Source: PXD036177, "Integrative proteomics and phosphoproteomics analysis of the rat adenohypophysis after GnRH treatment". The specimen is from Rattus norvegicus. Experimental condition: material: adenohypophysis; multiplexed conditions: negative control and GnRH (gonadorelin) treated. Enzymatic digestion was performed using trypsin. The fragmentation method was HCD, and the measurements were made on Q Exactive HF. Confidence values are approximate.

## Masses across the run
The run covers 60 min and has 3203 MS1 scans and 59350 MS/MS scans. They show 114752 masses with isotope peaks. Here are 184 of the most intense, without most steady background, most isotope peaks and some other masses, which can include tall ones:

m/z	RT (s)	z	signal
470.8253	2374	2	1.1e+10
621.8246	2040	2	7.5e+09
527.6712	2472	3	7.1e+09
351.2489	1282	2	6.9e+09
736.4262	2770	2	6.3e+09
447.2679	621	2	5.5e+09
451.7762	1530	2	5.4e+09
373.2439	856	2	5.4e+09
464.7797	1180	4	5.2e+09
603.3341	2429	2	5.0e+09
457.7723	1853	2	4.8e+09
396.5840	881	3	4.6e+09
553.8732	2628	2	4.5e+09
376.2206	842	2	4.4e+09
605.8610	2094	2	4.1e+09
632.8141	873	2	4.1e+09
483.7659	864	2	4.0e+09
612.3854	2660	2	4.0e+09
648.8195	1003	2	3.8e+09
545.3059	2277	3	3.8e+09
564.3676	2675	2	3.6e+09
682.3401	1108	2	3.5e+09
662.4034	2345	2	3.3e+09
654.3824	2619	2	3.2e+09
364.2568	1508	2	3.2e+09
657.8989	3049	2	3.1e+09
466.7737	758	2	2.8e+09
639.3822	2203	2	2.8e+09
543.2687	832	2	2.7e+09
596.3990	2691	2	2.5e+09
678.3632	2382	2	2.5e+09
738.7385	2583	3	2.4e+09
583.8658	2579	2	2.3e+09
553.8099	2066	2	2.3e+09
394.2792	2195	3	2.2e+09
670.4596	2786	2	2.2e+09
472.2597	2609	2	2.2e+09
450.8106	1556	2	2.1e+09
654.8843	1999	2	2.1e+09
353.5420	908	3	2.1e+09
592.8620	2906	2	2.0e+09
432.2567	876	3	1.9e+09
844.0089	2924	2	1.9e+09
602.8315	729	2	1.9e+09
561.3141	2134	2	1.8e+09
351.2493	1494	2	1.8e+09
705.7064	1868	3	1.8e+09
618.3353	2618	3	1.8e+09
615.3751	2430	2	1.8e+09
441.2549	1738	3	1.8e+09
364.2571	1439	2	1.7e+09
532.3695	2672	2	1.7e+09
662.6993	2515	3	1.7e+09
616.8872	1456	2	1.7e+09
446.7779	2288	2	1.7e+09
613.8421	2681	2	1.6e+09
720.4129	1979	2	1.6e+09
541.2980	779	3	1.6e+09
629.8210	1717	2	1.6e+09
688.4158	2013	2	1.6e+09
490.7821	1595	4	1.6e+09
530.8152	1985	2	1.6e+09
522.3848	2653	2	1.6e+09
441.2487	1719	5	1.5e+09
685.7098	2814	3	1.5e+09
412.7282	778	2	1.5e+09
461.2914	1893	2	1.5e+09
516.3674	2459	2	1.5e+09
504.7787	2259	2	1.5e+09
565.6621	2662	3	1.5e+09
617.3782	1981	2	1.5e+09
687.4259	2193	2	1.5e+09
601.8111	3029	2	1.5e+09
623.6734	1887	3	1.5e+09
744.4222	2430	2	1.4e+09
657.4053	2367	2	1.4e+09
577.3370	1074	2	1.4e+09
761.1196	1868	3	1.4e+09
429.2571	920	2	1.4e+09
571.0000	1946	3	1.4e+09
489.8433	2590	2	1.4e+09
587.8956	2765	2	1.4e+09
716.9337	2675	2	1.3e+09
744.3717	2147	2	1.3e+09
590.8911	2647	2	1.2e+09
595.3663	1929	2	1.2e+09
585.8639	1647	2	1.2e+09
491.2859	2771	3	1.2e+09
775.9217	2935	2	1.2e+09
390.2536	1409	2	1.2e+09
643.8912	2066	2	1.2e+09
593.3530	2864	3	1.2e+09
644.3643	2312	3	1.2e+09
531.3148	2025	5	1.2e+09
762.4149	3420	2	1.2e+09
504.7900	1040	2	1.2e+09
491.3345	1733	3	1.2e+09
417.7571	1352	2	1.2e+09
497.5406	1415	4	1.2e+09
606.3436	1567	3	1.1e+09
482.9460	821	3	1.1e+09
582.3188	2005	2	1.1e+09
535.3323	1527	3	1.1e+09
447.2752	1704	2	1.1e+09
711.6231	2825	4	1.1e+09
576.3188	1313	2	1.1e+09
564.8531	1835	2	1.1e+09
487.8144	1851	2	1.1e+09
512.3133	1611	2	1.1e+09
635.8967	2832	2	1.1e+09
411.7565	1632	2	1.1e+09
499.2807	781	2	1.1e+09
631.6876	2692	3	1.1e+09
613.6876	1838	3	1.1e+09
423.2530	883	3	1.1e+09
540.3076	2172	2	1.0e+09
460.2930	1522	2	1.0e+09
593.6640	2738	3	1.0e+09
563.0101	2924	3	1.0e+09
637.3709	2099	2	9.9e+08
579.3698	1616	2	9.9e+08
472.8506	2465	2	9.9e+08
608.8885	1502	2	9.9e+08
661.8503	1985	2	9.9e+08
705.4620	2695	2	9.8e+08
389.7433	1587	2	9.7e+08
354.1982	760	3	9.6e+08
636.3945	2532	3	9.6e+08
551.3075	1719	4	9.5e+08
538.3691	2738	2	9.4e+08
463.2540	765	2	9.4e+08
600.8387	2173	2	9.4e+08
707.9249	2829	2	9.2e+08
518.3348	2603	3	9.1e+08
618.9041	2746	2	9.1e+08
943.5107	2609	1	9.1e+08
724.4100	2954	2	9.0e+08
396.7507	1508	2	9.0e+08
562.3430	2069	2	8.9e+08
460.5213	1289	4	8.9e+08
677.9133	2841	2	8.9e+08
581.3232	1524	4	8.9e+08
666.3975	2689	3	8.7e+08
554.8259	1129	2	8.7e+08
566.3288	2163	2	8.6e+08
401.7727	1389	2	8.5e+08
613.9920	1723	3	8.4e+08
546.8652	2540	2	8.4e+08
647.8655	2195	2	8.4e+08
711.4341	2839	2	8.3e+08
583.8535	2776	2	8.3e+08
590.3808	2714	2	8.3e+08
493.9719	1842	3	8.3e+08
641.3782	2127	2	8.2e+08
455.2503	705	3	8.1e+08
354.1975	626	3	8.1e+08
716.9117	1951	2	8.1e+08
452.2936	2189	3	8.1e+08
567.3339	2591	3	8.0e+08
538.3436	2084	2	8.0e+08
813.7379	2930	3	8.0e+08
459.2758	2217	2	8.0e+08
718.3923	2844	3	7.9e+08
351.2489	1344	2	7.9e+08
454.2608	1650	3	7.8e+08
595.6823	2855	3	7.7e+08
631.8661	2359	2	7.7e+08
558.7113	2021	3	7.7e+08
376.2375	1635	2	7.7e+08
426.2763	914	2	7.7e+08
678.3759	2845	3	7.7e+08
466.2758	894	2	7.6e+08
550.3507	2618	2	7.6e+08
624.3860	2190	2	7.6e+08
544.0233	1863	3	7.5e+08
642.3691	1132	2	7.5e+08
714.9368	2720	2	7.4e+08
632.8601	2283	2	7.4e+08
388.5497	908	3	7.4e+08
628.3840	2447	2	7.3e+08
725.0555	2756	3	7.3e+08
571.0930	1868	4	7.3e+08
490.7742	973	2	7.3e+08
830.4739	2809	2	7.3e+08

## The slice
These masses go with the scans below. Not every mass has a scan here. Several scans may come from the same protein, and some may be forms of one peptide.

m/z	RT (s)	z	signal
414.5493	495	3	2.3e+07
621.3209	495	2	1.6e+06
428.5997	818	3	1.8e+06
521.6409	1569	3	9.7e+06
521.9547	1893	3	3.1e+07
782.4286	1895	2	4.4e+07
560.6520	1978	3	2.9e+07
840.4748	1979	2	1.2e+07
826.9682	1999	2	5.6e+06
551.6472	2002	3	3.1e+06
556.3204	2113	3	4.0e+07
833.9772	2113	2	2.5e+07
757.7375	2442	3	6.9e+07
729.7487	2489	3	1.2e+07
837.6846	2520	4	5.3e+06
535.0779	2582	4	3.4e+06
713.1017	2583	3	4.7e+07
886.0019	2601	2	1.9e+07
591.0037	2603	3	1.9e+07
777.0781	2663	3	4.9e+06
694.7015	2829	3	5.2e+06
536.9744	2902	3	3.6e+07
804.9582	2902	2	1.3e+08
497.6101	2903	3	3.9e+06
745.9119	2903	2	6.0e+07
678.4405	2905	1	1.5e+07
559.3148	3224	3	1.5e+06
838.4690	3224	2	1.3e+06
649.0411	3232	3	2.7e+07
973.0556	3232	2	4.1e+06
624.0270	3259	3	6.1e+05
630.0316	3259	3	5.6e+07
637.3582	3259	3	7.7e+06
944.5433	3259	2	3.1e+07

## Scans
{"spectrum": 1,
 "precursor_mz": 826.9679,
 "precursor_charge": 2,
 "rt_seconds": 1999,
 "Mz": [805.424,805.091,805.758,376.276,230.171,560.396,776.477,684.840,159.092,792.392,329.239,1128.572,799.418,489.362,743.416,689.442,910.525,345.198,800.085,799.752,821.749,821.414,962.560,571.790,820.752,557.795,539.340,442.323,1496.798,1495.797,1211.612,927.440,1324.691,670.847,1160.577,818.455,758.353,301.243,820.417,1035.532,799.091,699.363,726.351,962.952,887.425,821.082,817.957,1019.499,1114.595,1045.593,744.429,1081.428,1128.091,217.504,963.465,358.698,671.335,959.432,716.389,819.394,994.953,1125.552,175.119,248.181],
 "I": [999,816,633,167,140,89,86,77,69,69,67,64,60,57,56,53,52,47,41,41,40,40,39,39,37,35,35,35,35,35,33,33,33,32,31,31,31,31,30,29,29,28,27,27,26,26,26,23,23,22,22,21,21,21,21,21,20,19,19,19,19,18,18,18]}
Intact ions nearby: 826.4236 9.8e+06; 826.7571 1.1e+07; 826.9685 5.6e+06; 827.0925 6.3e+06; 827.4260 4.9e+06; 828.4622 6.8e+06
Identified fragments: y1 +K[TMT6plex] at 376.28 | y2 +Y at 539.34 | y6 at 910.53 | y9 +GED at 1211.61 | y10 +I at 1324.69 | b1 +[TMT6plex]-V at 329.24 | b2 +I at 442.32 | b5 +GED at 743.42 | b9 at 1114.60 | a1 at 301.24 | p-H2O^2+ at 817.96 | p-NH3^2+ at 818.46 | intact tag at 230.17
Plausible peptides:
1) [TMT6plex]-VIGEDGQSVYK[TMT6plex] (prob. 0.90)

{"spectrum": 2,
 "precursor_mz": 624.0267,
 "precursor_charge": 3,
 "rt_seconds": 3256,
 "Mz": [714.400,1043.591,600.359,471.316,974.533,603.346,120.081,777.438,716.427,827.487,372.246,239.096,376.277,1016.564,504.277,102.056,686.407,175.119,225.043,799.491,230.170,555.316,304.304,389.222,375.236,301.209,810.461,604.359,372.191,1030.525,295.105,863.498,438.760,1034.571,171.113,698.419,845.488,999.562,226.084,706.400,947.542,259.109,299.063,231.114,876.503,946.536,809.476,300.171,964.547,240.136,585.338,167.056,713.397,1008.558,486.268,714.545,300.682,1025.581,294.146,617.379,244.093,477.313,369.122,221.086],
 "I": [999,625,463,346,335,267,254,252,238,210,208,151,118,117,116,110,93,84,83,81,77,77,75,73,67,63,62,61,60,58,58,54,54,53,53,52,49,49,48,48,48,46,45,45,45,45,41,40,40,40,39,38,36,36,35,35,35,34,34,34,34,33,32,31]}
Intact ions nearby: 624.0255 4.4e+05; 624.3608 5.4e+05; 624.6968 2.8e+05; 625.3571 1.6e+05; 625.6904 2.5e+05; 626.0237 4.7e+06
Identified fragments: -
Plausible peptides: no confident match

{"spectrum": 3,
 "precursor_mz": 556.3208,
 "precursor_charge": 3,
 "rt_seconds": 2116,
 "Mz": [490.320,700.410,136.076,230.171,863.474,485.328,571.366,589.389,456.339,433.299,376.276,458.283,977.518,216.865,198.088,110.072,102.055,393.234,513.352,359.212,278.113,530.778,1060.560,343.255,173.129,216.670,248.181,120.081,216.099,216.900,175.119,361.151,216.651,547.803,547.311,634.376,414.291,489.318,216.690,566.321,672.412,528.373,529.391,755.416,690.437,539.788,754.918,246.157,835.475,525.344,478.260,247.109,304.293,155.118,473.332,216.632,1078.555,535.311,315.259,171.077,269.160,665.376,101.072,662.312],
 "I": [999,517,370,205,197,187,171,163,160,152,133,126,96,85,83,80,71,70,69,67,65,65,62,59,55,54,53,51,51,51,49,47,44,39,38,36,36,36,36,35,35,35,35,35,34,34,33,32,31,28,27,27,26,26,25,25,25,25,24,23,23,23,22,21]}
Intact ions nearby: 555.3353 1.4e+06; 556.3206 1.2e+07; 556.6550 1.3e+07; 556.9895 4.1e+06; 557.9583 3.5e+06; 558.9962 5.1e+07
Identified fragments: y1 +K[TMT6plex] at 376.28 | y2 +G at 433.30 | y3 +G at 490.32 | y4 +V at 589.39 | y5 +T at 690.44 | b1 +[TMT6plex]-E at 359.21 | b2 +V at 458.28 | b3 +L at 571.37 | b4 +E at 700.41 | b5 +Y at 863.47 | b6 +N at 977.52 | y8-H2O^2+ at 539.79 | b7-H2O at 1060.56 | a4 at 672.41 | a5 at 835.48 | internal-NT-H2O at 198.09 | internal-NT at 216.10 | internal-YN at 278.11 | imm. E at 102.06 | imm. Y at 136.08 | intact tag at 230.17
Plausible peptides:
1) [TMT6plex]-EVLEYNTVGGK[TMT6plex] (prob. 0.99)

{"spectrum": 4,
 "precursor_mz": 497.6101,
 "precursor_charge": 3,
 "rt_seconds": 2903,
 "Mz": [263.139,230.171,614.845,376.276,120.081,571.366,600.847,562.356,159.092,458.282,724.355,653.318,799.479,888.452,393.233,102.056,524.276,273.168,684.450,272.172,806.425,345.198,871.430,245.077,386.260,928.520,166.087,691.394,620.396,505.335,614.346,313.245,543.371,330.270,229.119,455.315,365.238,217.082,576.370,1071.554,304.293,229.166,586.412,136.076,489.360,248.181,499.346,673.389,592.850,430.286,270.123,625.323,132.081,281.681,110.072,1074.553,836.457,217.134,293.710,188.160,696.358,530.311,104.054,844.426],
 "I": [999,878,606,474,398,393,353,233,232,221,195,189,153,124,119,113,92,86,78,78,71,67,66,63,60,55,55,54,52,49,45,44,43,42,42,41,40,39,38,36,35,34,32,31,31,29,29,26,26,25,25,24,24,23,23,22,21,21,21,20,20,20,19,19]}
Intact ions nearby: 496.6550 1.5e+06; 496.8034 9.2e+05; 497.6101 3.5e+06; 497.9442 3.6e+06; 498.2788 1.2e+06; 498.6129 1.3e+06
Identified fragments: y1 +F at 166.09 | y2 +P at 263.14 | y3 +K[TMT6plex] at 620.40 | b1 +[TMT6plex]-Y at 393.23 | b2 +M at 524.28 | b3 +E at 653.32 | b4 +A at 724.36 | b5 +F at 871.43 | b6^2+ +K[TMT6plex] at 614.85 | a1 at 365.24 | a3 at 625.32 | a4 at 696.36 | internal-AFK[TMT6plex] at 576.37 | imm. E at 102.06 | imm. M at 104.05 | imm. F at 120.08 | imm. Y at 136.08 | intact tag at 230.17
Plausible peptides:
1) [TMT6plex]-YMEAFK[TMT6plex]PF (prob. 0.99)

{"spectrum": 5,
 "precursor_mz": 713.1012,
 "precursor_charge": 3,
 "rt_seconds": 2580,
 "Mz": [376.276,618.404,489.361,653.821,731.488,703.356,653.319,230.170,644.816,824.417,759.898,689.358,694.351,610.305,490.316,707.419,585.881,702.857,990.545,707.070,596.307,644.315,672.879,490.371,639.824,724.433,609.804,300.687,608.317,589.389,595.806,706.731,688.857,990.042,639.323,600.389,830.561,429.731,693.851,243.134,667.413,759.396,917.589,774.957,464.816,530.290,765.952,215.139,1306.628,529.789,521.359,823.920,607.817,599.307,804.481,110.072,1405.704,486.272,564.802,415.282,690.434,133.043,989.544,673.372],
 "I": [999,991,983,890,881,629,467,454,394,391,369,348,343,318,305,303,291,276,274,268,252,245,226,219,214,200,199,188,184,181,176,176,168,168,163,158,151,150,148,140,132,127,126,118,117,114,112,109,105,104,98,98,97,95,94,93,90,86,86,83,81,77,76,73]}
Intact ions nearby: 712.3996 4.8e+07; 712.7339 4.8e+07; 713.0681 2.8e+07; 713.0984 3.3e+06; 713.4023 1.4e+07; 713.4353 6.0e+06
Relative to scan 3, the neutral mass is about 470.34 Da heavier. Recurring here: scan 3's y1, y3, y4 and y5.
Identified fragments: y1 +K[TMT6plex] at 376.28 | y3 +GG at 490.32 | y4 +V at 589.39 | y5 +T at 690.43 | y6 +N at 804.48 | b3^2+ +[TMT6plex]-IK[TMT6plex]E at 415.28 | b4^2+ +V at 464.82 | b5^2+ +L at 521.36 | b6^2+ +E at 585.88 | b7^2+ +Y at 667.41 | b8^2+ +N at 724.43 | b9^2+ +T at 774.96 | b9-H2O^2+ at 765.95 | p-NH3^3+ at 707.42 | intact tag at 230.17
Plausible peptides:
1) [TMT6plex]-IK[TMT6plex]EVLEYNTVGGK[TMT6plex] (prob. 0.99)

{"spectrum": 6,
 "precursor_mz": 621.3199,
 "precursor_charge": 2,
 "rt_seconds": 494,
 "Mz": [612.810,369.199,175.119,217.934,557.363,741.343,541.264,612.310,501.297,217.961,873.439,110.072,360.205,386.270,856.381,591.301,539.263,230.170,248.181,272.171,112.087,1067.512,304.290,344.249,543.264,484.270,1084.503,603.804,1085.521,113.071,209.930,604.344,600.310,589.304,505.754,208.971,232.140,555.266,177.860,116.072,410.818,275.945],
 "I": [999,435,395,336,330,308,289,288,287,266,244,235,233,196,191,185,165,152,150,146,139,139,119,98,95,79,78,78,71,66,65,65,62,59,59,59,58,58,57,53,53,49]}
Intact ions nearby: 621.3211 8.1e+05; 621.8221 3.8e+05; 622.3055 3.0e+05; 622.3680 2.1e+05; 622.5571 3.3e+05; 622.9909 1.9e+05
Identified fragments: y1 +R at 175.12 | y2 +G at 232.14 | y3 +H at 369.20 | y5 +GE at 555.27 | y6 +W at 741.34 | y7 +D at 856.38 | b1 +[TMT6plex]-R at 386.27 | b2 +D at 501.30 | b5 +WGE at 873.44 | b6^2+ +H at 505.75 | b7 +G at 1067.51 | b2-NH3 at 484.27 | p-H2O^2+ at 612.31 | p-NH3^2+ at 612.81 | imm. H at 110.07 | imm. R-NH3 at 112.09 | intact tag at 230.17
Plausible peptides:
1) [TMT6plex]-RDWGEHGR (prob. 0.98)

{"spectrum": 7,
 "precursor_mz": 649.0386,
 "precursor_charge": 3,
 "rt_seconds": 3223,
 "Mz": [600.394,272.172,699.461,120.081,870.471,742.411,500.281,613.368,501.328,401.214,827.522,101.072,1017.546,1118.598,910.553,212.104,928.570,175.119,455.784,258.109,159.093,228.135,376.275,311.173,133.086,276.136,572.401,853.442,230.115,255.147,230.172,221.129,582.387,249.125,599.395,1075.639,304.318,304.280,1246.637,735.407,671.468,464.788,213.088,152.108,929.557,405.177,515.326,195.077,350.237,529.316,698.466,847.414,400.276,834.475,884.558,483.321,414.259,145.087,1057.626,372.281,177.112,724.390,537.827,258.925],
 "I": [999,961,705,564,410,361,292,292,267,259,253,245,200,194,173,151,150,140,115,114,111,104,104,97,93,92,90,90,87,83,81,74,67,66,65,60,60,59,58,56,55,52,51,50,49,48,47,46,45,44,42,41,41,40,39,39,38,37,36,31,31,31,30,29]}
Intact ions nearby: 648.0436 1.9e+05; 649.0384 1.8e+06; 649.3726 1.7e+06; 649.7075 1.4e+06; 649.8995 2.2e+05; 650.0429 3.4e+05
Identified fragments: y1 +R at 175.12 | y2 +P at 272.17 | y3 +E at 401.21 | y4 +V at 500.28 | y5 +L at 613.37 | y6 +E at 742.41 | y7 +Q at 870.47 | y8 +F at 1017.55 | y9 +T at 1118.60 | y10 +Q at 1246.64 | b2 +[TMT6plex]-GL at 400.28 | b3 +T at 501.33 | b4 +V at 600.39 | b5 +V at 699.46 | b6 +Q at 827.52 | b7 +T at 928.57 | b8 +F at 1075.64 | y2-NH3 at 255.15 | y7-NH3 at 853.44 | b4-H2O at 582.39 | b7-H2O at 910.55 | b8-H2O at 1057.63 | a2 at 372.28 | a4 at 572.40 | a5 at 671.47 | internal-QT-H2O at 212.10 | internal-TF-CO at 221.13 | internal-VQ at 228.14 | internal-QT at 230.12 | internal-TF at 249.13 | internal-QE at 258.11 | internal-FQ at 276.14 | internal-FQE at 405.18 | imm. Q at 101.07 | imm. F at 120.08 | intact tag at 230.17
Plausible peptides:
1) [TMT6plex]-GLTVVQTFQELVEPR (prob. 0.99)

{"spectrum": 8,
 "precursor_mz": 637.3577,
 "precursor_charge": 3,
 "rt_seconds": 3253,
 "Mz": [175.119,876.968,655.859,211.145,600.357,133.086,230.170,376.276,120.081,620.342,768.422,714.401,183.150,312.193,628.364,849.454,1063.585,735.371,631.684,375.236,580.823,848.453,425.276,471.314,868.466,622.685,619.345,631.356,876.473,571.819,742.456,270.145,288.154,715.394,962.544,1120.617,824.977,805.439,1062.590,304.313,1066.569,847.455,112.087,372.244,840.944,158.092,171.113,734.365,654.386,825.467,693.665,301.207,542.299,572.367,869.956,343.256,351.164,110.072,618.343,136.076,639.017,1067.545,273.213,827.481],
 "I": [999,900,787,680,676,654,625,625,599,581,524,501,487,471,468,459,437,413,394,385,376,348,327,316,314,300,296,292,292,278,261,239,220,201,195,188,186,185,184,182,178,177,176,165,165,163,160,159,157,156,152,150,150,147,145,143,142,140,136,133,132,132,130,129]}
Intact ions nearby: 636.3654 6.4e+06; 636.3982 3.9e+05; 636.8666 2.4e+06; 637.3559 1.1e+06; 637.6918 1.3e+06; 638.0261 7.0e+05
Identified fragments: y1 +R at 175.12 | y3 +LS at 375.24 | y9^2+ at 542.30 | y11^2+ +NL at 655.86 | y14^2+ +AVE at 805.44 | b1 +[TMT6plex]-A at 301.21 | b2 +A at 372.24 | b3 +V at 471.31 | b4 +E at 600.36 | b5 +N at 714.40 | b6 +L at 827.48 | y1-NH3 at 158.09 | a1 at 273.21 | p-H2O^3+ at 631.36 | p-NH3^3+ at 631.68 | internal-LPT at 312.19 | imm. R-NH3 at 112.09 | imm. F at 120.08 | intact tag at 230.17
Plausible peptides:
1) [TMT6plex]-AAVENLPTFLVELSR, carrying a sodium ion in place of a proton (+21.982 Da) at an undetermined site (prob. 0.90)

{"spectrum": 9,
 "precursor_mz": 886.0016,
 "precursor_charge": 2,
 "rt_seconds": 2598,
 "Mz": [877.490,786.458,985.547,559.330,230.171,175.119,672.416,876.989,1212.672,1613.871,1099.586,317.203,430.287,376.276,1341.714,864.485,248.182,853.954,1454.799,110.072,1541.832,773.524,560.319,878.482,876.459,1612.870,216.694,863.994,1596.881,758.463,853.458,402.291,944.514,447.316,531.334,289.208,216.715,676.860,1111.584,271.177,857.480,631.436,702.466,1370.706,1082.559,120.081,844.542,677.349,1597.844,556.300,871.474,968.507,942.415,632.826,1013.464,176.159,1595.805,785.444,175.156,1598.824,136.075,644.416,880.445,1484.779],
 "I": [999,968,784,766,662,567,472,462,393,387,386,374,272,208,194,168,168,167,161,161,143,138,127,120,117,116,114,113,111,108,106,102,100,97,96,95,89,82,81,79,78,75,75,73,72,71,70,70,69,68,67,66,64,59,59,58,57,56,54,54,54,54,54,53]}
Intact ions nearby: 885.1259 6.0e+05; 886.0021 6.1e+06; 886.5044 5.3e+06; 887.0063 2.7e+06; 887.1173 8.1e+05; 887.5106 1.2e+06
Identified fragments: y1 +R at 175.12 | y9 at 985.55 | y10 +N at 1099.59 | y11 +L at 1212.67 | y12 +E at 1341.71 | y13 +L at 1454.80 | b1 +[TMT6plex]-S at 317.20 | b2 +L at 430.29 | b3 +E at 559.33 | b4 +L at 672.42 | b5 +N at 786.46 | b11 at 1370.71 | b13 +LL at 1596.88 | y2-NH3 at 271.18 | y10-NH3 at 1082.56 | a1 at 289.21 | a2 at 402.29 | a3 at 531.33 | a4 at 644.42 | a5 at 758.46 | p-H2O^2+ at 876.99 | p-NH3^2+ at 877.49 | intact tag at 230.17
Plausible peptides:
1) [TMT6plex]-SLELNPNNSTALLR (prob. 0.99)

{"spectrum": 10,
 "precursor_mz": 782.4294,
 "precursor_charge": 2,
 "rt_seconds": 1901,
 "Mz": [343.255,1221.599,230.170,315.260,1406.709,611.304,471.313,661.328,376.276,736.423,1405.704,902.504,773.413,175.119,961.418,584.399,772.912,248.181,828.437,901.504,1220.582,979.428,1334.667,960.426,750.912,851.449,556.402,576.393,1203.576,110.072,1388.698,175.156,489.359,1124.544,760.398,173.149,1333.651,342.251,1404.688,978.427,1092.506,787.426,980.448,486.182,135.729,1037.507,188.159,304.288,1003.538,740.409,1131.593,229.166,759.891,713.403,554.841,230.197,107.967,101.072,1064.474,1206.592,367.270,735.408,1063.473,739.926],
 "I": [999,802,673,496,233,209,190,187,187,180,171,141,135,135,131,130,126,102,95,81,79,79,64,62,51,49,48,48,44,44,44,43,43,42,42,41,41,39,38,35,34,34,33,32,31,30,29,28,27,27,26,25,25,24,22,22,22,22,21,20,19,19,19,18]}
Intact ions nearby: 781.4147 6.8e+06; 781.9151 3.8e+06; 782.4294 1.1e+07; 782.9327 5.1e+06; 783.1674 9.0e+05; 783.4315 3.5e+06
Identified fragments: y1 +K[TMT6plex] at 376.28 | y2 +L at 489.36 | y3 +S at 576.39 | y4 +C[Carbamidomethyl] at 736.42 | y5 +D at 851.45 | y7 +GE at 1037.51 | y8 +S at 1124.54 | y9 +P at 1221.60 | y9^2+ at 611.30 | b1 +[TMT6plex]-I at 343.26 | b5 at 713.40 | b6 +D at 828.44 | a1 at 315.26 | internal-PSGED at 486.18 | intact tag at 230.17
Plausible peptides:
1) [TMT6plex]-IPSGEDC[Carbamidomethyl]SLK[TMT6plex] (prob. 0.99)

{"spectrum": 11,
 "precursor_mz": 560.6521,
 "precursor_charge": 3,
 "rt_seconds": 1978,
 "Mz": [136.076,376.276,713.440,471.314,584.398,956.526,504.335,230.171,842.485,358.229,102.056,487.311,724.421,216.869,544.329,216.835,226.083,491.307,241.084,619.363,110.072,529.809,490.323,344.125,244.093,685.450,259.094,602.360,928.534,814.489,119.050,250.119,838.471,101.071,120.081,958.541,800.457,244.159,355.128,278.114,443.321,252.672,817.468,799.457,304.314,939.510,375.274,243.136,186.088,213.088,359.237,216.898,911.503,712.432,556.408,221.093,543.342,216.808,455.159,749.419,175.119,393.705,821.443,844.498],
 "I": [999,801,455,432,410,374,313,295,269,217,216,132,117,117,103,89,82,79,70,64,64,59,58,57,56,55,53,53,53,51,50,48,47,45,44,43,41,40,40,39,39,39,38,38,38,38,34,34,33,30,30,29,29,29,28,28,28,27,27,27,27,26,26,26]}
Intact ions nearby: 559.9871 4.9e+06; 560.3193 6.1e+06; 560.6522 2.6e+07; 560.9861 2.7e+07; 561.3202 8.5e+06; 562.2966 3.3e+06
Identified fragments: y1 +K[TMT6plex] at 376.28 | y2 +Q at 504.34 | y2^2+ at 252.67 | y4 +YG at 724.42 | y5 +N at 838.47 | b1 +[TMT6plex]-Q at 358.23 | b2 +I at 471.31 | b3 +L at 584.40 | b4 +E at 713.44 | b5 +E at 842.49 | b6 +N at 956.53 | y2-NH3 at 487.31 | y2-NH3^2+ at 244.16 | y3-H2O at 543.34 | y3-NH3 at 544.33 | y5-NH3 at 821.44 | a2 at 443.32 | a3 at 556.41 | a4 at 685.45 | a5 at 814.49 | a6 at 928.53 | internal-GQ at 186.09 | internal-YG at 221.09 | internal-EN-H2O at 226.08 | internal-EE-H2O at 241.08 | internal-LE at 243.14 | internal-EN at 244.09 | internal-NY-CO at 250.12 | internal-EE at 259.09 | internal-NY at 278.11 | imm. Q at 101.07 | imm. E at 102.06 | imm. Y at 136.08 | intact tag at 230.17
Plausible peptides:
1) [TMT6plex]-QILEENYGQK[TMT6plex] (prob. 0.99)

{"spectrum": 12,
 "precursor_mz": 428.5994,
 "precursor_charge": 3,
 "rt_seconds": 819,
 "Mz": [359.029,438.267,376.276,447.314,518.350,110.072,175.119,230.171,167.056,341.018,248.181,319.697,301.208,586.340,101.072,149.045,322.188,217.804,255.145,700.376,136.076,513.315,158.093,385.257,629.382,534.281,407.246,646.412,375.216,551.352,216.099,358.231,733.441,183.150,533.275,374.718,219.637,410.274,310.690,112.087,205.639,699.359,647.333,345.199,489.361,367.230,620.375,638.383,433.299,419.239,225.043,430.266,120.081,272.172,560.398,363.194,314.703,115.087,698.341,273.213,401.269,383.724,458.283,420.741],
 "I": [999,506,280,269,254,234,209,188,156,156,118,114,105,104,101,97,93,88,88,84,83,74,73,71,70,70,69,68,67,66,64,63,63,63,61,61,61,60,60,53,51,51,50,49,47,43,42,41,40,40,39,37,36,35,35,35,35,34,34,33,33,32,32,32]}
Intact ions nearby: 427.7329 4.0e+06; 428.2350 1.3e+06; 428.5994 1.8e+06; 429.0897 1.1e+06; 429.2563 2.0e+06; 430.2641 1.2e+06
Identified fragments: y1 +K[TMT6plex] at 376.28 | y2 +A at 447.31 | y3 +A at 518.35 | y4 +Q at 646.41 | y5 +S at 733.44 | b1 +[TMT6plex]-A at 301.21 | b2 +H at 438.27 | b2^2+ at 219.64 | b3 +I at 551.35 | b4 +S at 638.38 | b4^2+ at 319.70 | b5^2+ +Q at 383.72 | b6^2+ +A at 419.24 | y4-NH3 at 629.38 | b4-H2O at 620.38 | b4-H2O^2+ at 310.69 | b5-H2O^2+ at 374.72 | b5-NH3^2+ at 375.22 | a1 at 273.21 | a2 at 410.27 | imm. Q at 101.07 | imm. H at 110.07 | intact tag at 230.17
Plausible peptides:
1) [TMT6plex]-AHISQAAK[TMT6plex] (prob. 0.99)

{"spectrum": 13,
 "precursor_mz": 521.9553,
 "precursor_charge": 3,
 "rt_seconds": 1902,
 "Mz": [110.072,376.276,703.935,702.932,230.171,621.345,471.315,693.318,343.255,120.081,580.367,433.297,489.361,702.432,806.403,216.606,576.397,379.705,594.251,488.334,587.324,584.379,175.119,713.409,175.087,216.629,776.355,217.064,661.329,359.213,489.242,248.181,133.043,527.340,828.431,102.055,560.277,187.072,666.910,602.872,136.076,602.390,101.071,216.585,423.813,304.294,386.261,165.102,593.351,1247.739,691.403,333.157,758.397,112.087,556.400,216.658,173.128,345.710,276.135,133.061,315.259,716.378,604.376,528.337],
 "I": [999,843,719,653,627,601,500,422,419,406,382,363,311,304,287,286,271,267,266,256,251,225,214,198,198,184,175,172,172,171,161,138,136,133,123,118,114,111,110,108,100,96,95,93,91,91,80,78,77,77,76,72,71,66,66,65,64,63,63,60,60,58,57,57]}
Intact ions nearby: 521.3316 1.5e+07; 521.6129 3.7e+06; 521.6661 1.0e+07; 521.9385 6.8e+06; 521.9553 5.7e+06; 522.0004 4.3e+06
Same neutral mass as scan 10, in a different charge state and at about the same time. The peaks in common include that scan's b1, b5, b6, y1, y2 and y3.
Identified fragments: y1 +K[TMT6plex] at 376.28 | y2 +L at 489.36 | y3 +S at 576.40 | b1 +[TMT6plex]-I at 343.26 | b3 +PS at 527.34 | b5 +GE at 713.41 | b6 +D at 828.43 | a1 at 315.26 | imm. E at 102.06 | imm. C(cam) at 133.04 | intact tag at 230.17
Plausible peptides:
1) [TMT6plex]-IPSGEDC[Carbamidomethyl]SLK[TMT6plex] (prob. 0.99)

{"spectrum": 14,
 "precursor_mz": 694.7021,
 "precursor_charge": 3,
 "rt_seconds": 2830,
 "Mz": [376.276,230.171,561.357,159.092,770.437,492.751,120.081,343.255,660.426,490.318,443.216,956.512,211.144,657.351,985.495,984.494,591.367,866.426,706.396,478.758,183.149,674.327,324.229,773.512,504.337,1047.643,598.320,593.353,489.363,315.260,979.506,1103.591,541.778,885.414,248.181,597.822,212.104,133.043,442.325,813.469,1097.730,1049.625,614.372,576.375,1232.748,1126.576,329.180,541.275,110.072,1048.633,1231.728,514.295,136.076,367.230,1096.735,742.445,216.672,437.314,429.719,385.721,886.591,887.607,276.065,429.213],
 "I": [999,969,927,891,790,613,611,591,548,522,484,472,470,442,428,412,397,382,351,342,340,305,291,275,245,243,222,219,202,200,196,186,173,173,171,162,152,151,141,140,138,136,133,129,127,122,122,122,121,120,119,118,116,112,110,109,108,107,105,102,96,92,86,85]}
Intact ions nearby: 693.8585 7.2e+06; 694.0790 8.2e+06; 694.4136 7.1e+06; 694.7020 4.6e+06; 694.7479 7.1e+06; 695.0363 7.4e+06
Identified fragments: y1 +K[TMT6plex] at 376.28 | y2 +Q at 504.34 | y3 +S at 591.37 | y4 +D at 706.40 | y5 +C[Carbamidomethyl] at 866.43 | y6 +L at 979.51 | y7 +F at 1126.58 | b4 at 657.35 | b5 +L at 770.44 | b6 +W at 956.51 | b7 +F at 1103.59 | a5 at 742.45 | imm. F at 120.08 | imm. C(cam) at 133.04 | imm. W at 159.09 | intact tag at 230.17
Plausible peptides:
1) [TMT6plex]-QGQNLWFLC[Carbamidomethyl]DSQK[TMT6plex] (prob. 0.99)

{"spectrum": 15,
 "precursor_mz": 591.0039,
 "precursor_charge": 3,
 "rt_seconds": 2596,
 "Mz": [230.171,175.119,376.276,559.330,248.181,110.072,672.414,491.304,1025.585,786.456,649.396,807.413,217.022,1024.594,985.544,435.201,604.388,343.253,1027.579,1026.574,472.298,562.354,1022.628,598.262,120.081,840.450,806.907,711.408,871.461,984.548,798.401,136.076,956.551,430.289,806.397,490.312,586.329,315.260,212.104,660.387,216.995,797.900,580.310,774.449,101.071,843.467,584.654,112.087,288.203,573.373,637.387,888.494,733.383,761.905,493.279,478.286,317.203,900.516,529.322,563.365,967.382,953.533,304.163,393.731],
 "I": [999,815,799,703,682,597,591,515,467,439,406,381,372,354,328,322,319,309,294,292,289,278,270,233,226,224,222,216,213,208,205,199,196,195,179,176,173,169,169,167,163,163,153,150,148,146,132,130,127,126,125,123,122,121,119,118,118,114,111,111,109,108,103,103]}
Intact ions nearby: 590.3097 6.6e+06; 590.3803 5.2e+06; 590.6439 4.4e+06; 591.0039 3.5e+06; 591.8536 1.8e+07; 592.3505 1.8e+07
Same neutral mass as scan 9, in a different charge state and at about the same time. Shared peaks include that scan's b1, b2, b3, b4, b5, y1 and y9.
Identified fragments: y1 +R at 175.12 | y2 +L at 288.20 | y5 +TAL at 573.37 | y7 +NS at 774.45 | y8 +N at 888.49 | y9 +P at 985.54 | y9^2+ at 493.28 | b1 +[TMT6plex]-S at 317.20 | b2 +L at 430.29 | b3 +E at 559.33 | b4 +L at 672.41 | b5 +N at 786.46 | y8-NH3 at 871.46 | imm. R-NH3 at 112.09 | intact tag at 230.17
Plausible peptides:
1) [TMT6plex]-SLELNPNNSTALLR (prob. 0.99)

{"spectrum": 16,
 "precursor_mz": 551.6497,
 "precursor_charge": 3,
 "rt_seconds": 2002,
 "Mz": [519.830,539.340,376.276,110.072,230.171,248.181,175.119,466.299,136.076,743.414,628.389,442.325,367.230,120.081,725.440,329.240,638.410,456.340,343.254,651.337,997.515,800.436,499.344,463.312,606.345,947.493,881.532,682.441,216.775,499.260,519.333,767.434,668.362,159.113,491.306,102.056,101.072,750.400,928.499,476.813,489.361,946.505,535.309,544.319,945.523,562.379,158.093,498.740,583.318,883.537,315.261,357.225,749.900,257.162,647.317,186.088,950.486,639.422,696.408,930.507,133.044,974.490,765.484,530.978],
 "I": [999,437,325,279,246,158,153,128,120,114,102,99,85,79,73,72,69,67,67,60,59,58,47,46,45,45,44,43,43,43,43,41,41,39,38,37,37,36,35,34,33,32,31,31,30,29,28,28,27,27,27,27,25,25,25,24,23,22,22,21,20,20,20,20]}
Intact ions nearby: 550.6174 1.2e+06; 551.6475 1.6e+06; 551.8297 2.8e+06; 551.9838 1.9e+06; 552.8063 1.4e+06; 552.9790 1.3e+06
Same neutral mass as scan 1, at another charge and at about the same time. Recurring here: that scan's b1, b2, b5, y1 and y2.
Identified fragments: y1 +K[TMT6plex] at 376.28 | y2 +Y at 539.34 | y3 +V at 638.41 | y4 +S at 725.44 | b1 +[TMT6plex]-V at 329.24 | b2 +I at 442.33 | b3 +G at 499.34 | b4 +E at 628.39 | b5 +D at 743.41 | b6 +G at 800.44 | b7 +Q at 928.50 | b8-H2O at 997.52 | imm. Q at 101.07 | imm. E at 102.06 | imm. Y at 136.08 | intact tag at 230.17
Plausible peptides:
1) [TMT6plex]-VIGEDGQSVYK[TMT6plex] (prob. 0.99)

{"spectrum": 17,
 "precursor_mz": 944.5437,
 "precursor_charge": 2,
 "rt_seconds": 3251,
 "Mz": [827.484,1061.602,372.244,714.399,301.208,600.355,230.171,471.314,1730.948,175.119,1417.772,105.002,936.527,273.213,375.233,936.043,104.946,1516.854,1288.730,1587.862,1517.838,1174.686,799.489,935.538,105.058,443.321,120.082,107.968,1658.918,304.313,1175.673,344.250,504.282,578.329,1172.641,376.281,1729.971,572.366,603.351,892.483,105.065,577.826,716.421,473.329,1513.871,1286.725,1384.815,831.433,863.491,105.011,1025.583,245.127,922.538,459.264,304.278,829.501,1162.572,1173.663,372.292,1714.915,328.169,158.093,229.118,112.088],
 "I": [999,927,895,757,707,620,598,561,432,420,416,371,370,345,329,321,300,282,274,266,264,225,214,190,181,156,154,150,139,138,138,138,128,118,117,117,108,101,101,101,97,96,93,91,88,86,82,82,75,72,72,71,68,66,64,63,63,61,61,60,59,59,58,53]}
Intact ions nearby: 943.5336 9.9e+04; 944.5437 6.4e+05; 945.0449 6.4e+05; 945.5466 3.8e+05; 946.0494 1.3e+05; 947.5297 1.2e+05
Compared with scan 8, this peptide measures about 21.98 Da lighter. The peaks in common include scan 8's b1, b2, b3, b4, b5, b6, y1 and y3.
Identified fragments: y1 +R at 175.12 | y3 +LS at 375.23 | y4 +E at 504.28 | y5 +V at 603.35 | y7 +FL at 863.49 | y9 +PT at 1061.60 | y10 +L at 1174.69 | y11 +N at 1288.73 | y12 +E at 1417.77 | y13 +V at 1516.85 | y14 +A at 1587.86 | b1 +[TMT6plex]-A at 301.21 | b2 +A at 372.24 | b3 +V at 471.31 | b4 +E at 600.36 | b5 +N at 714.40 | b6 +L at 827.48 | b8 +PT at 1025.58 | b9 +F at 1172.64 | b11 +LV at 1384.82 | y1-NH3 at 158.09 | y2-NH3 at 245.13 | a1 at 273.21 | a2 at 344.25 | a3 at 443.32 | a4 at 572.37 | a6 at 799.49 | p-H2O^2+ at 935.54 | internal-VE at 229.12 | internal-LPTF at 459.26 | imm. R-NH3 at 112.09 | imm. F at 120.08 | intact tag at 230.17 | p-H2O^2+ isotope at 936.04
Plausible peptides:
1) [TMT6plex]-AAVENLPTFLVELSR (prob. 0.99)

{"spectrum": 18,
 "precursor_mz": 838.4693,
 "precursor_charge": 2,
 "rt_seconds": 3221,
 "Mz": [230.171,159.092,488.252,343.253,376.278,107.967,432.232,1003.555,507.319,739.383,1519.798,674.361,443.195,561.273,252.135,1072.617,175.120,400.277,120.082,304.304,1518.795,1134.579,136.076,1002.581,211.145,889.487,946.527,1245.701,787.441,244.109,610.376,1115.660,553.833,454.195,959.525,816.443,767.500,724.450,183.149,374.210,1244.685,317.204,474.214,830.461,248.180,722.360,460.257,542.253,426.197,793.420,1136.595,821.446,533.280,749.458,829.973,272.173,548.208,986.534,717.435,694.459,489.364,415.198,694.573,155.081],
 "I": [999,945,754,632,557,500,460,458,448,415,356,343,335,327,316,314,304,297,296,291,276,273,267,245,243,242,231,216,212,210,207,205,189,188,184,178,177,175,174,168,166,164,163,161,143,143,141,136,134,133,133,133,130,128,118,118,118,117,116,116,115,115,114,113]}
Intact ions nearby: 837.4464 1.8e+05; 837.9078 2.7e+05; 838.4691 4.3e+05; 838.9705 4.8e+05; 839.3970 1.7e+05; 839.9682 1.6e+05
Identified fragments: y1 +R at 175.12 | y8 at 889.49 | y9 +L at 1002.58 | y10 +I at 1115.66 | y11 +E at 1244.69 | b1 +[TMT6plex]-S at 317.20 | b2 +N[Deamidated] at 432.23 | b3 +E at 561.27 | b4 +I at 674.36 | b5 +L at 787.44 | b7 +TA at 959.53 | b8 +I at 1072.62 | y4-NH3 at 474.21 | b2-NH3 at 415.20 | a3 at 533.28 | intact tag at 230.17
Plausible peptides:
1) [TMT6plex]-SN[Deamidated]EILTAIIQGMR (prob. 0.99)

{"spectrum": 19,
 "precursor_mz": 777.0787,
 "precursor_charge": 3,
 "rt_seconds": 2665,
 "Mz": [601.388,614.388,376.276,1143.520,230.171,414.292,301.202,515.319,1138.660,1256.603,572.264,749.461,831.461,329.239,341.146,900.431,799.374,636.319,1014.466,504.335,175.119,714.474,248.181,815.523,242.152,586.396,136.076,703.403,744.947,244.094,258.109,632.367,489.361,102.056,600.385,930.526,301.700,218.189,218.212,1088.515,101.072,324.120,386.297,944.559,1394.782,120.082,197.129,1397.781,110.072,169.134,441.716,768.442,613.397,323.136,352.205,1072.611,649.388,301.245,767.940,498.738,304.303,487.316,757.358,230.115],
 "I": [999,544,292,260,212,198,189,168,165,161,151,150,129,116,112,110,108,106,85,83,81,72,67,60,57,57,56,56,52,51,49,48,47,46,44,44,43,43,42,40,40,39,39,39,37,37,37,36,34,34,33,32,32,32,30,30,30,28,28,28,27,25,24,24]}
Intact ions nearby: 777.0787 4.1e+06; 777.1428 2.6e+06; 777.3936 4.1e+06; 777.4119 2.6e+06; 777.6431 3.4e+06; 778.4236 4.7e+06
Identified fragments: y1 +K[TMT6plex] at 376.28 | y2 +Q at 504.34 | y3 +P at 601.39 | y3^2+ at 301.20 | y4 +L at 714.47 | y5 +T at 815.52 | y6 +E at 944.56 | y7 +Q at 1072.61 | b3 +[TMT6plex]-YQD at 636.32 | b4 +Y at 799.37 | b5 +T at 900.43 | b6 +N at 1014.47 | b7 +E at 1143.52 | b8 +L at 1256.60 | y2-NH3 at 487.32 | internal-QE-CO at 230.12 | internal-LQ at 242.15 | internal-QD at 244.09 | internal-QE at 258.11 | imm. Q at 101.07 | imm. E at 102.06 | imm. Y at 136.08 | intact tag at 230.17
Plausible peptides:
1) [TMT6plex]-YQDYTNELQETLPQK[TMT6plex] via the M+1 peak (prob. 0.99)

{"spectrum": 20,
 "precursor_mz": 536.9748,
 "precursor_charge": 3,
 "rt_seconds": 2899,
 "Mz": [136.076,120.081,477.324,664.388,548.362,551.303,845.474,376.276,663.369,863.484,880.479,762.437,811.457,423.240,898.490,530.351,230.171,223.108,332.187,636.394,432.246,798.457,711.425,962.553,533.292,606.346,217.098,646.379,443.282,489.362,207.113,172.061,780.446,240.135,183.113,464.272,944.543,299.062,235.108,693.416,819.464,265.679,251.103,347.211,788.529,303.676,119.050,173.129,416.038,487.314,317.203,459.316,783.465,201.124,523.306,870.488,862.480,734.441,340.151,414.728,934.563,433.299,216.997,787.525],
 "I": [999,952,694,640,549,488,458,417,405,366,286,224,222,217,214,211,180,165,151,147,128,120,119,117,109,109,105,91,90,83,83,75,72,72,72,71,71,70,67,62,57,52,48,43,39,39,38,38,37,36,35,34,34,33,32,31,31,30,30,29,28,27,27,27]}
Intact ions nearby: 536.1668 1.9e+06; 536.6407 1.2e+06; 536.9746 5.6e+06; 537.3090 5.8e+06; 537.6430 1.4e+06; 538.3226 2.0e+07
Identified fragments: y1 +K[TMT6plex] at 376.28 | y2 +T at 477.32 | y3 +A at 548.36 | y4 +Y at 711.43 | y5 +S at 798.46 | b1 +[TMT6plex]-S at 317.20 | b2 +F at 464.27 | b3 +S at 551.30 | b4 +I at 664.39 | b5 +F at 811.46 | b6 +S at 898.49 | y2-H2O at 459.32 | y3-H2O at 530.35 | y3-H2O^2+ at 265.68 | y4-H2O at 693.42 | y4-H2O^2+ at 347.21 | y5-H2O at 780.45 | b3-H2O at 533.29 | b4-H2O at 646.38 | b6-H2O at 880.48 | a3 at 523.31 | a4 at 636.39 | a5 at 783.47 | a6 at 870.49 | internal-SI-CO at 173.13 | internal-SI-H2O at 183.11 | internal-SI at 201.12 | internal-FS-CO at 207.11 | internal-FS-H2O at 217.10 | internal-SY-CO at 223.11 | internal-FS at 235.11 | internal-SY at 251.10 | imm. F at 120.08 | imm. Y at 136.08 | intact tag at 230.17
Plausible peptides:
1) [TMT6plex]-SFSIFSYATK[TMT6plex] (prob. 0.99)

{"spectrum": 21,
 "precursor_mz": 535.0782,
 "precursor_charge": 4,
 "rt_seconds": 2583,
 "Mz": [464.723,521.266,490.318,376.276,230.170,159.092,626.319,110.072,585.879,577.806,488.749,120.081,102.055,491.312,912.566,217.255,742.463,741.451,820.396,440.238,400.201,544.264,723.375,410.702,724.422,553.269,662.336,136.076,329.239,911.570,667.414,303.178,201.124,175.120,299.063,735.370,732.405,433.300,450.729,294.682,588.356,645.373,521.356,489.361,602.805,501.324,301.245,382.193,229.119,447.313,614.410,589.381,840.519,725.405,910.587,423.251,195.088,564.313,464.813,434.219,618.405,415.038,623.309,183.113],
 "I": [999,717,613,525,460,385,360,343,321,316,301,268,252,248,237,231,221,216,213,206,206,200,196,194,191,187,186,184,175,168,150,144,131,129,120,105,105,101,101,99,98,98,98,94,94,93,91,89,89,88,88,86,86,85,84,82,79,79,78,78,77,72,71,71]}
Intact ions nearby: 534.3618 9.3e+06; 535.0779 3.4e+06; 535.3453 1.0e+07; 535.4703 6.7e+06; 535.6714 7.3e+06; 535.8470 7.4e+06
The same neutral mass as scan 5, at another charge and at about the same time. The peaks in common include scan 5's b4^2+, b5^2+, b6^2+, b7^2+, b8^2+, y1, y3 and y4.
Identified fragments: y1 +K[TMT6plex] at 376.28 | y2 +G at 433.30 | y3 +G at 490.32 | y4 +V at 589.38 | b4^2+ at 464.81 | b5^2+ +L at 521.36 | b6^2+ +E at 585.88 | b7^2+ +Y at 667.41 | b8^2+ +N at 724.42 | imm. E at 102.06 | imm. Y at 136.08 | intact tag at 230.17
Plausible peptides:
1) [TMT6plex]-IK[TMT6plex]EVLEYNTVGGK[TMT6plex] (prob. 0.99)
Probable co-eluting peptide: [TMT6plex]-YPGDHELLWEVEGVGHWHQR/5 at m/z 535.47, with y1 at 175.12 | y2 at 303.18 | y3 at 440.24 | y4 at 626.32 | b4 at 662.34 | y6 at 820.40

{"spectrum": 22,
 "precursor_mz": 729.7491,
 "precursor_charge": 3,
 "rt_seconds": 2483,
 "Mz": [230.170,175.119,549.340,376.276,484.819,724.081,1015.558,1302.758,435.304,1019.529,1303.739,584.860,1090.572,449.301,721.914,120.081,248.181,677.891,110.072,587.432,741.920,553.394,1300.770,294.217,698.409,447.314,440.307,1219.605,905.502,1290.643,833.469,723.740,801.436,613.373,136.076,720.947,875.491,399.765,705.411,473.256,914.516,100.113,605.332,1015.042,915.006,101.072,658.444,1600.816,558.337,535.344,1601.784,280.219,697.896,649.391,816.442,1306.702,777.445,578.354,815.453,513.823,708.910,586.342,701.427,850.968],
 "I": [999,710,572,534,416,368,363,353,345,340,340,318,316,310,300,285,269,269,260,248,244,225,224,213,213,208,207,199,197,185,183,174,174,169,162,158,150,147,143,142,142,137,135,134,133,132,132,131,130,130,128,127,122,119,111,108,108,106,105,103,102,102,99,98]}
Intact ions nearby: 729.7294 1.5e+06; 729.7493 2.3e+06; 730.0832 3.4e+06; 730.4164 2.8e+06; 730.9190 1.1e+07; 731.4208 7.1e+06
Identified fragments: y1 +R at 175.12 | y5 at 558.34 | y6 +F at 705.41 | y7 +Q at 833.47 | y9 +GE at 1019.53 | y10 +A at 1090.57 | y11 +E at 1219.61 | y12 +A at 1290.64 | y15 +PNV at 1600.82 | b1 +[TMT6plex]-K[TMT6plex] at 587.43 | b1^2+ at 294.22 | b3^2+ +PN at 399.77 | b4^2+ +V at 449.30 | b5^2+ +A at 484.82 | b6^2+ +E at 549.34 | b7^2+ +A at 584.86 | b8^2+ +G at 613.37 | b9^2+ +E at 677.89 | b10^2+ +Q at 741.92 | b11^2+ +F at 815.45 | b12^2+ +A at 850.97 | b13^2+ +Q at 915.01 | y7-NH3 at 816.44 | p-H2O^3+ at 723.74 | p-NH3^3+ at 724.08 | imm. Q at 101.07 | imm. F at 120.08 | intact tag at 230.17
Plausible peptides:
1) [TMT6plex]-K[TMT6plex]PNVAEAGEQFAQLAR (prob. 0.99)

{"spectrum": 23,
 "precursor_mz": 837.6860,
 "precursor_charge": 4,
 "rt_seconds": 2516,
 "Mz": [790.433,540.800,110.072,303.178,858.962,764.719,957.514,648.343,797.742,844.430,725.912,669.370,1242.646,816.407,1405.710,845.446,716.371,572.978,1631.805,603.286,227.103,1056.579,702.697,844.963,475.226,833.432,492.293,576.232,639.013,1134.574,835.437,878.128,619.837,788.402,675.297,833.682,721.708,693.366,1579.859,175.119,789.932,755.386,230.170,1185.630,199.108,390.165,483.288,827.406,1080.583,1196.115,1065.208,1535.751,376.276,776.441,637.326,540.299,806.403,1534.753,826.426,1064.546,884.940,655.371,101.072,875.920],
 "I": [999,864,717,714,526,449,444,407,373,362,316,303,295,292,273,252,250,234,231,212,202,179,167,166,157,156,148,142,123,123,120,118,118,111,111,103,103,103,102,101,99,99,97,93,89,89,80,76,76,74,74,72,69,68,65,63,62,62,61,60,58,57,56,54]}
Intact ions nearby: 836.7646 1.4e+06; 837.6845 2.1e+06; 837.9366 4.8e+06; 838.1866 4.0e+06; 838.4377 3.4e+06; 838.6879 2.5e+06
Identified fragments: y1 +R at 175.12 | y2 +Q at 303.18 | y4 +GD at 475.23 | y5 +Q at 603.29 | y6 +L at 716.37 | y7 +Q at 844.43 | y8 +I at 957.51 | y9 +V at 1056.58 | y10 +E at 1185.63 | y11 +G at 1242.65 | y12 +Y at 1405.71 | y13 +E at 1534.75 | y14 +P at 1631.81 | y14^2+ at 816.41 | y15^2+ +H at 884.94 | y20^2+ at 1134.57 | b4^2+ at 483.29 | b5^2+ +N[Deamidated] at 540.80 | b7^2+ +GT at 619.84 | b8^2+ +V at 669.37 | b9^2+ +I at 725.91 | b10 +E at 1579.86 | b10^2+ at 790.43 | b11^2+ +H at 858.96 | b11^3+ at 572.98 | b13^3+ +PE at 648.34 | b14^3+ +Y at 702.70 | b15^3+ +G at 721.71 | b16^3+ +E at 764.72 | b17^2+ +V at 1196.12 | b17^3+ at 797.74 | b18^3+ +I at 835.44 | b19^3+ +Q at 878.13 | y7-H2O at 826.43 | y7-NH3 at 827.41 | p-NH3^4+ at 833.43 | internal-PE-CO at 199.11 | internal-PE at 227.10 | internal-PEY at 390.17 | internal-PEYGE at 576.23 | internal-PEYGEV at 675.30 | imm. Q at 101.07 | imm. H at 110.07 | intact tag at 230.17 | p-NH3^4+ isotope at 833.68 | y13 isotope at 1535.75
Plausible peptides:
1) [TMT6plex]-K[TMT6plex]FAC[Carbamidomethyl]N[Deamidated]GTVIEHPEYGEVIQLQGDQR (prob. 0.99)

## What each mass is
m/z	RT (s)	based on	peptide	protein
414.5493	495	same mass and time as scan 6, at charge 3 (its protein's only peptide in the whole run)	[TMT6plex]-RDWGEHGR	Safb (rests on one peptide)
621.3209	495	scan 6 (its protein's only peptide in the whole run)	[TMT6plex]-RDWGEHGR	Safb (rests on one peptide)
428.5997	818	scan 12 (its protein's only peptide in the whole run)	[TMT6plex]-AHISQAAK[TMT6plex]	Exosc10 (rests on one peptide)
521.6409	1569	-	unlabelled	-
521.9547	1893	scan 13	[TMT6plex]-IPSGEDC[Carbamidomethyl]SLK[TMT6plex]	Sugt1
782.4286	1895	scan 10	[TMT6plex]-IPSGEDC[Carbamidomethyl]SLK[TMT6plex]	Sugt1
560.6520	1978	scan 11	[TMT6plex]-QILEENYGQK[TMT6plex]	Fdps
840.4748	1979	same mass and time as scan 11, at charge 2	[TMT6plex]-QILEENYGQK[TMT6plex]	Fdps
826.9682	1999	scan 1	[TMT6plex]-VIGEDGQSVYK[TMT6plex]	Tbk1
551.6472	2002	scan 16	[TMT6plex]-VIGEDGQSVYK[TMT6plex]	Tbk1
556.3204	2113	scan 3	[TMT6plex]-EVLEYNTVGGK[TMT6plex]	Fdps
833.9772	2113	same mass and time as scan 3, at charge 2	[TMT6plex]-EVLEYNTVGGK[TMT6plex]	Fdps
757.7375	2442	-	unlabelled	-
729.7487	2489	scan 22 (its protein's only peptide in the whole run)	[TMT6plex]-K[TMT6plex]PNVAEAGEQFAQLAR	F8a1 (rests on one peptide)
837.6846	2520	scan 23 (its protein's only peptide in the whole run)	[TMT6plex]-K[TMT6plex]FAC[Carbamidomethyl]N[Deamidated]GTVIEHPEYGEVIQLQGDQR	Eif1 (rests on one peptide)
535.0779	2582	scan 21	[TMT6plex]-IK[TMT6plex]EVLEYNTVGGK[TMT6plex]	Fdps
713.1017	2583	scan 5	[TMT6plex]-IK[TMT6plex]EVLEYNTVGGK[TMT6plex]	Fdps
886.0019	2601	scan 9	[TMT6plex]-SLELNPNNSTALLR	Sugt1
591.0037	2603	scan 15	[TMT6plex]-SLELNPNNSTALLR	Sugt1
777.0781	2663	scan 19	[TMT6plex]-YQDYTNELQETLPQK[TMT6plex] via the M+1 peak	Tbk1
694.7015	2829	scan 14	[TMT6plex]-QGQNLWFLC[Carbamidomethyl]DSQK[TMT6plex]	Baz1b
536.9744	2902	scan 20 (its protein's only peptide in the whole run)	[TMT6plex]-SFSIFSYATK[TMT6plex]	Crp (rests on one peptide)
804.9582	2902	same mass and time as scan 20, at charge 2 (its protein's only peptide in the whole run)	[TMT6plex]-SFSIFSYATK[TMT6plex]	Crp (rests on one peptide)
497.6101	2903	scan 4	[TMT6plex]-YMEAFK[TMT6plex]PF	Kpnb1
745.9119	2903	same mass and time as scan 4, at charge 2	[TMT6plex]-YMEAFK[TMT6plex]PF	Kpnb1
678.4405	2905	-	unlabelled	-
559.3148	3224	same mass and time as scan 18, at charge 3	[TMT6plex]-SN[Deamidated]EILTAIIQGMR	Kpnb1
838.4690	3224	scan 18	[TMT6plex]-SN[Deamidated]EILTAIIQGMR	Kpnb1
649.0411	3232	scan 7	[TMT6plex]-GLTVVQTFQELVEPR	Fdps
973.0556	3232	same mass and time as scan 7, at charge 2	[TMT6plex]-GLTVVQTFQELVEPR	Fdps
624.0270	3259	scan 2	unlabelled	-
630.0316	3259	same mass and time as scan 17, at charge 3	[TMT6plex]-AAVENLPTFLVELSR	Kpnb1
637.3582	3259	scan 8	[TMT6plex]-AAVENLPTFLVELSR + a sodium ion in place of a proton (+21.982 Da) (site open)	Kpnb1
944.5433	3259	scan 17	[TMT6plex]-AAVENLPTFLVELSR	Kpnb1

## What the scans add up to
- Scans 1, 16 and 19: 2 peptides of Serine/threonine-protein kinase TBK1 (Tbk1, D4A7D3). These scans cover residues 144-154 and 647-661 of its 729 residues.
- Scans 3, 5, 7, 11 and 21: 4 peptides of Farnesyl pyrophosphate synthase (Fdps, P05369). These scans cover residues 45-57, 61-75 and 284-293 of its 353 residues.
- Scans 4, 8, 17 and 18: 3 peptides of Importin subunit beta-1 (Kpnb1, P52296). These scans cover residues 28-42, 169-181 and 645-652 of its 875 residues.
- Scans 9, 10, 13 and 15: 2 peptides of Protein SGT1 homolog (Sugt1, B0BN85). These scans cover residues 71-84 and 183-192 of its 336 residues.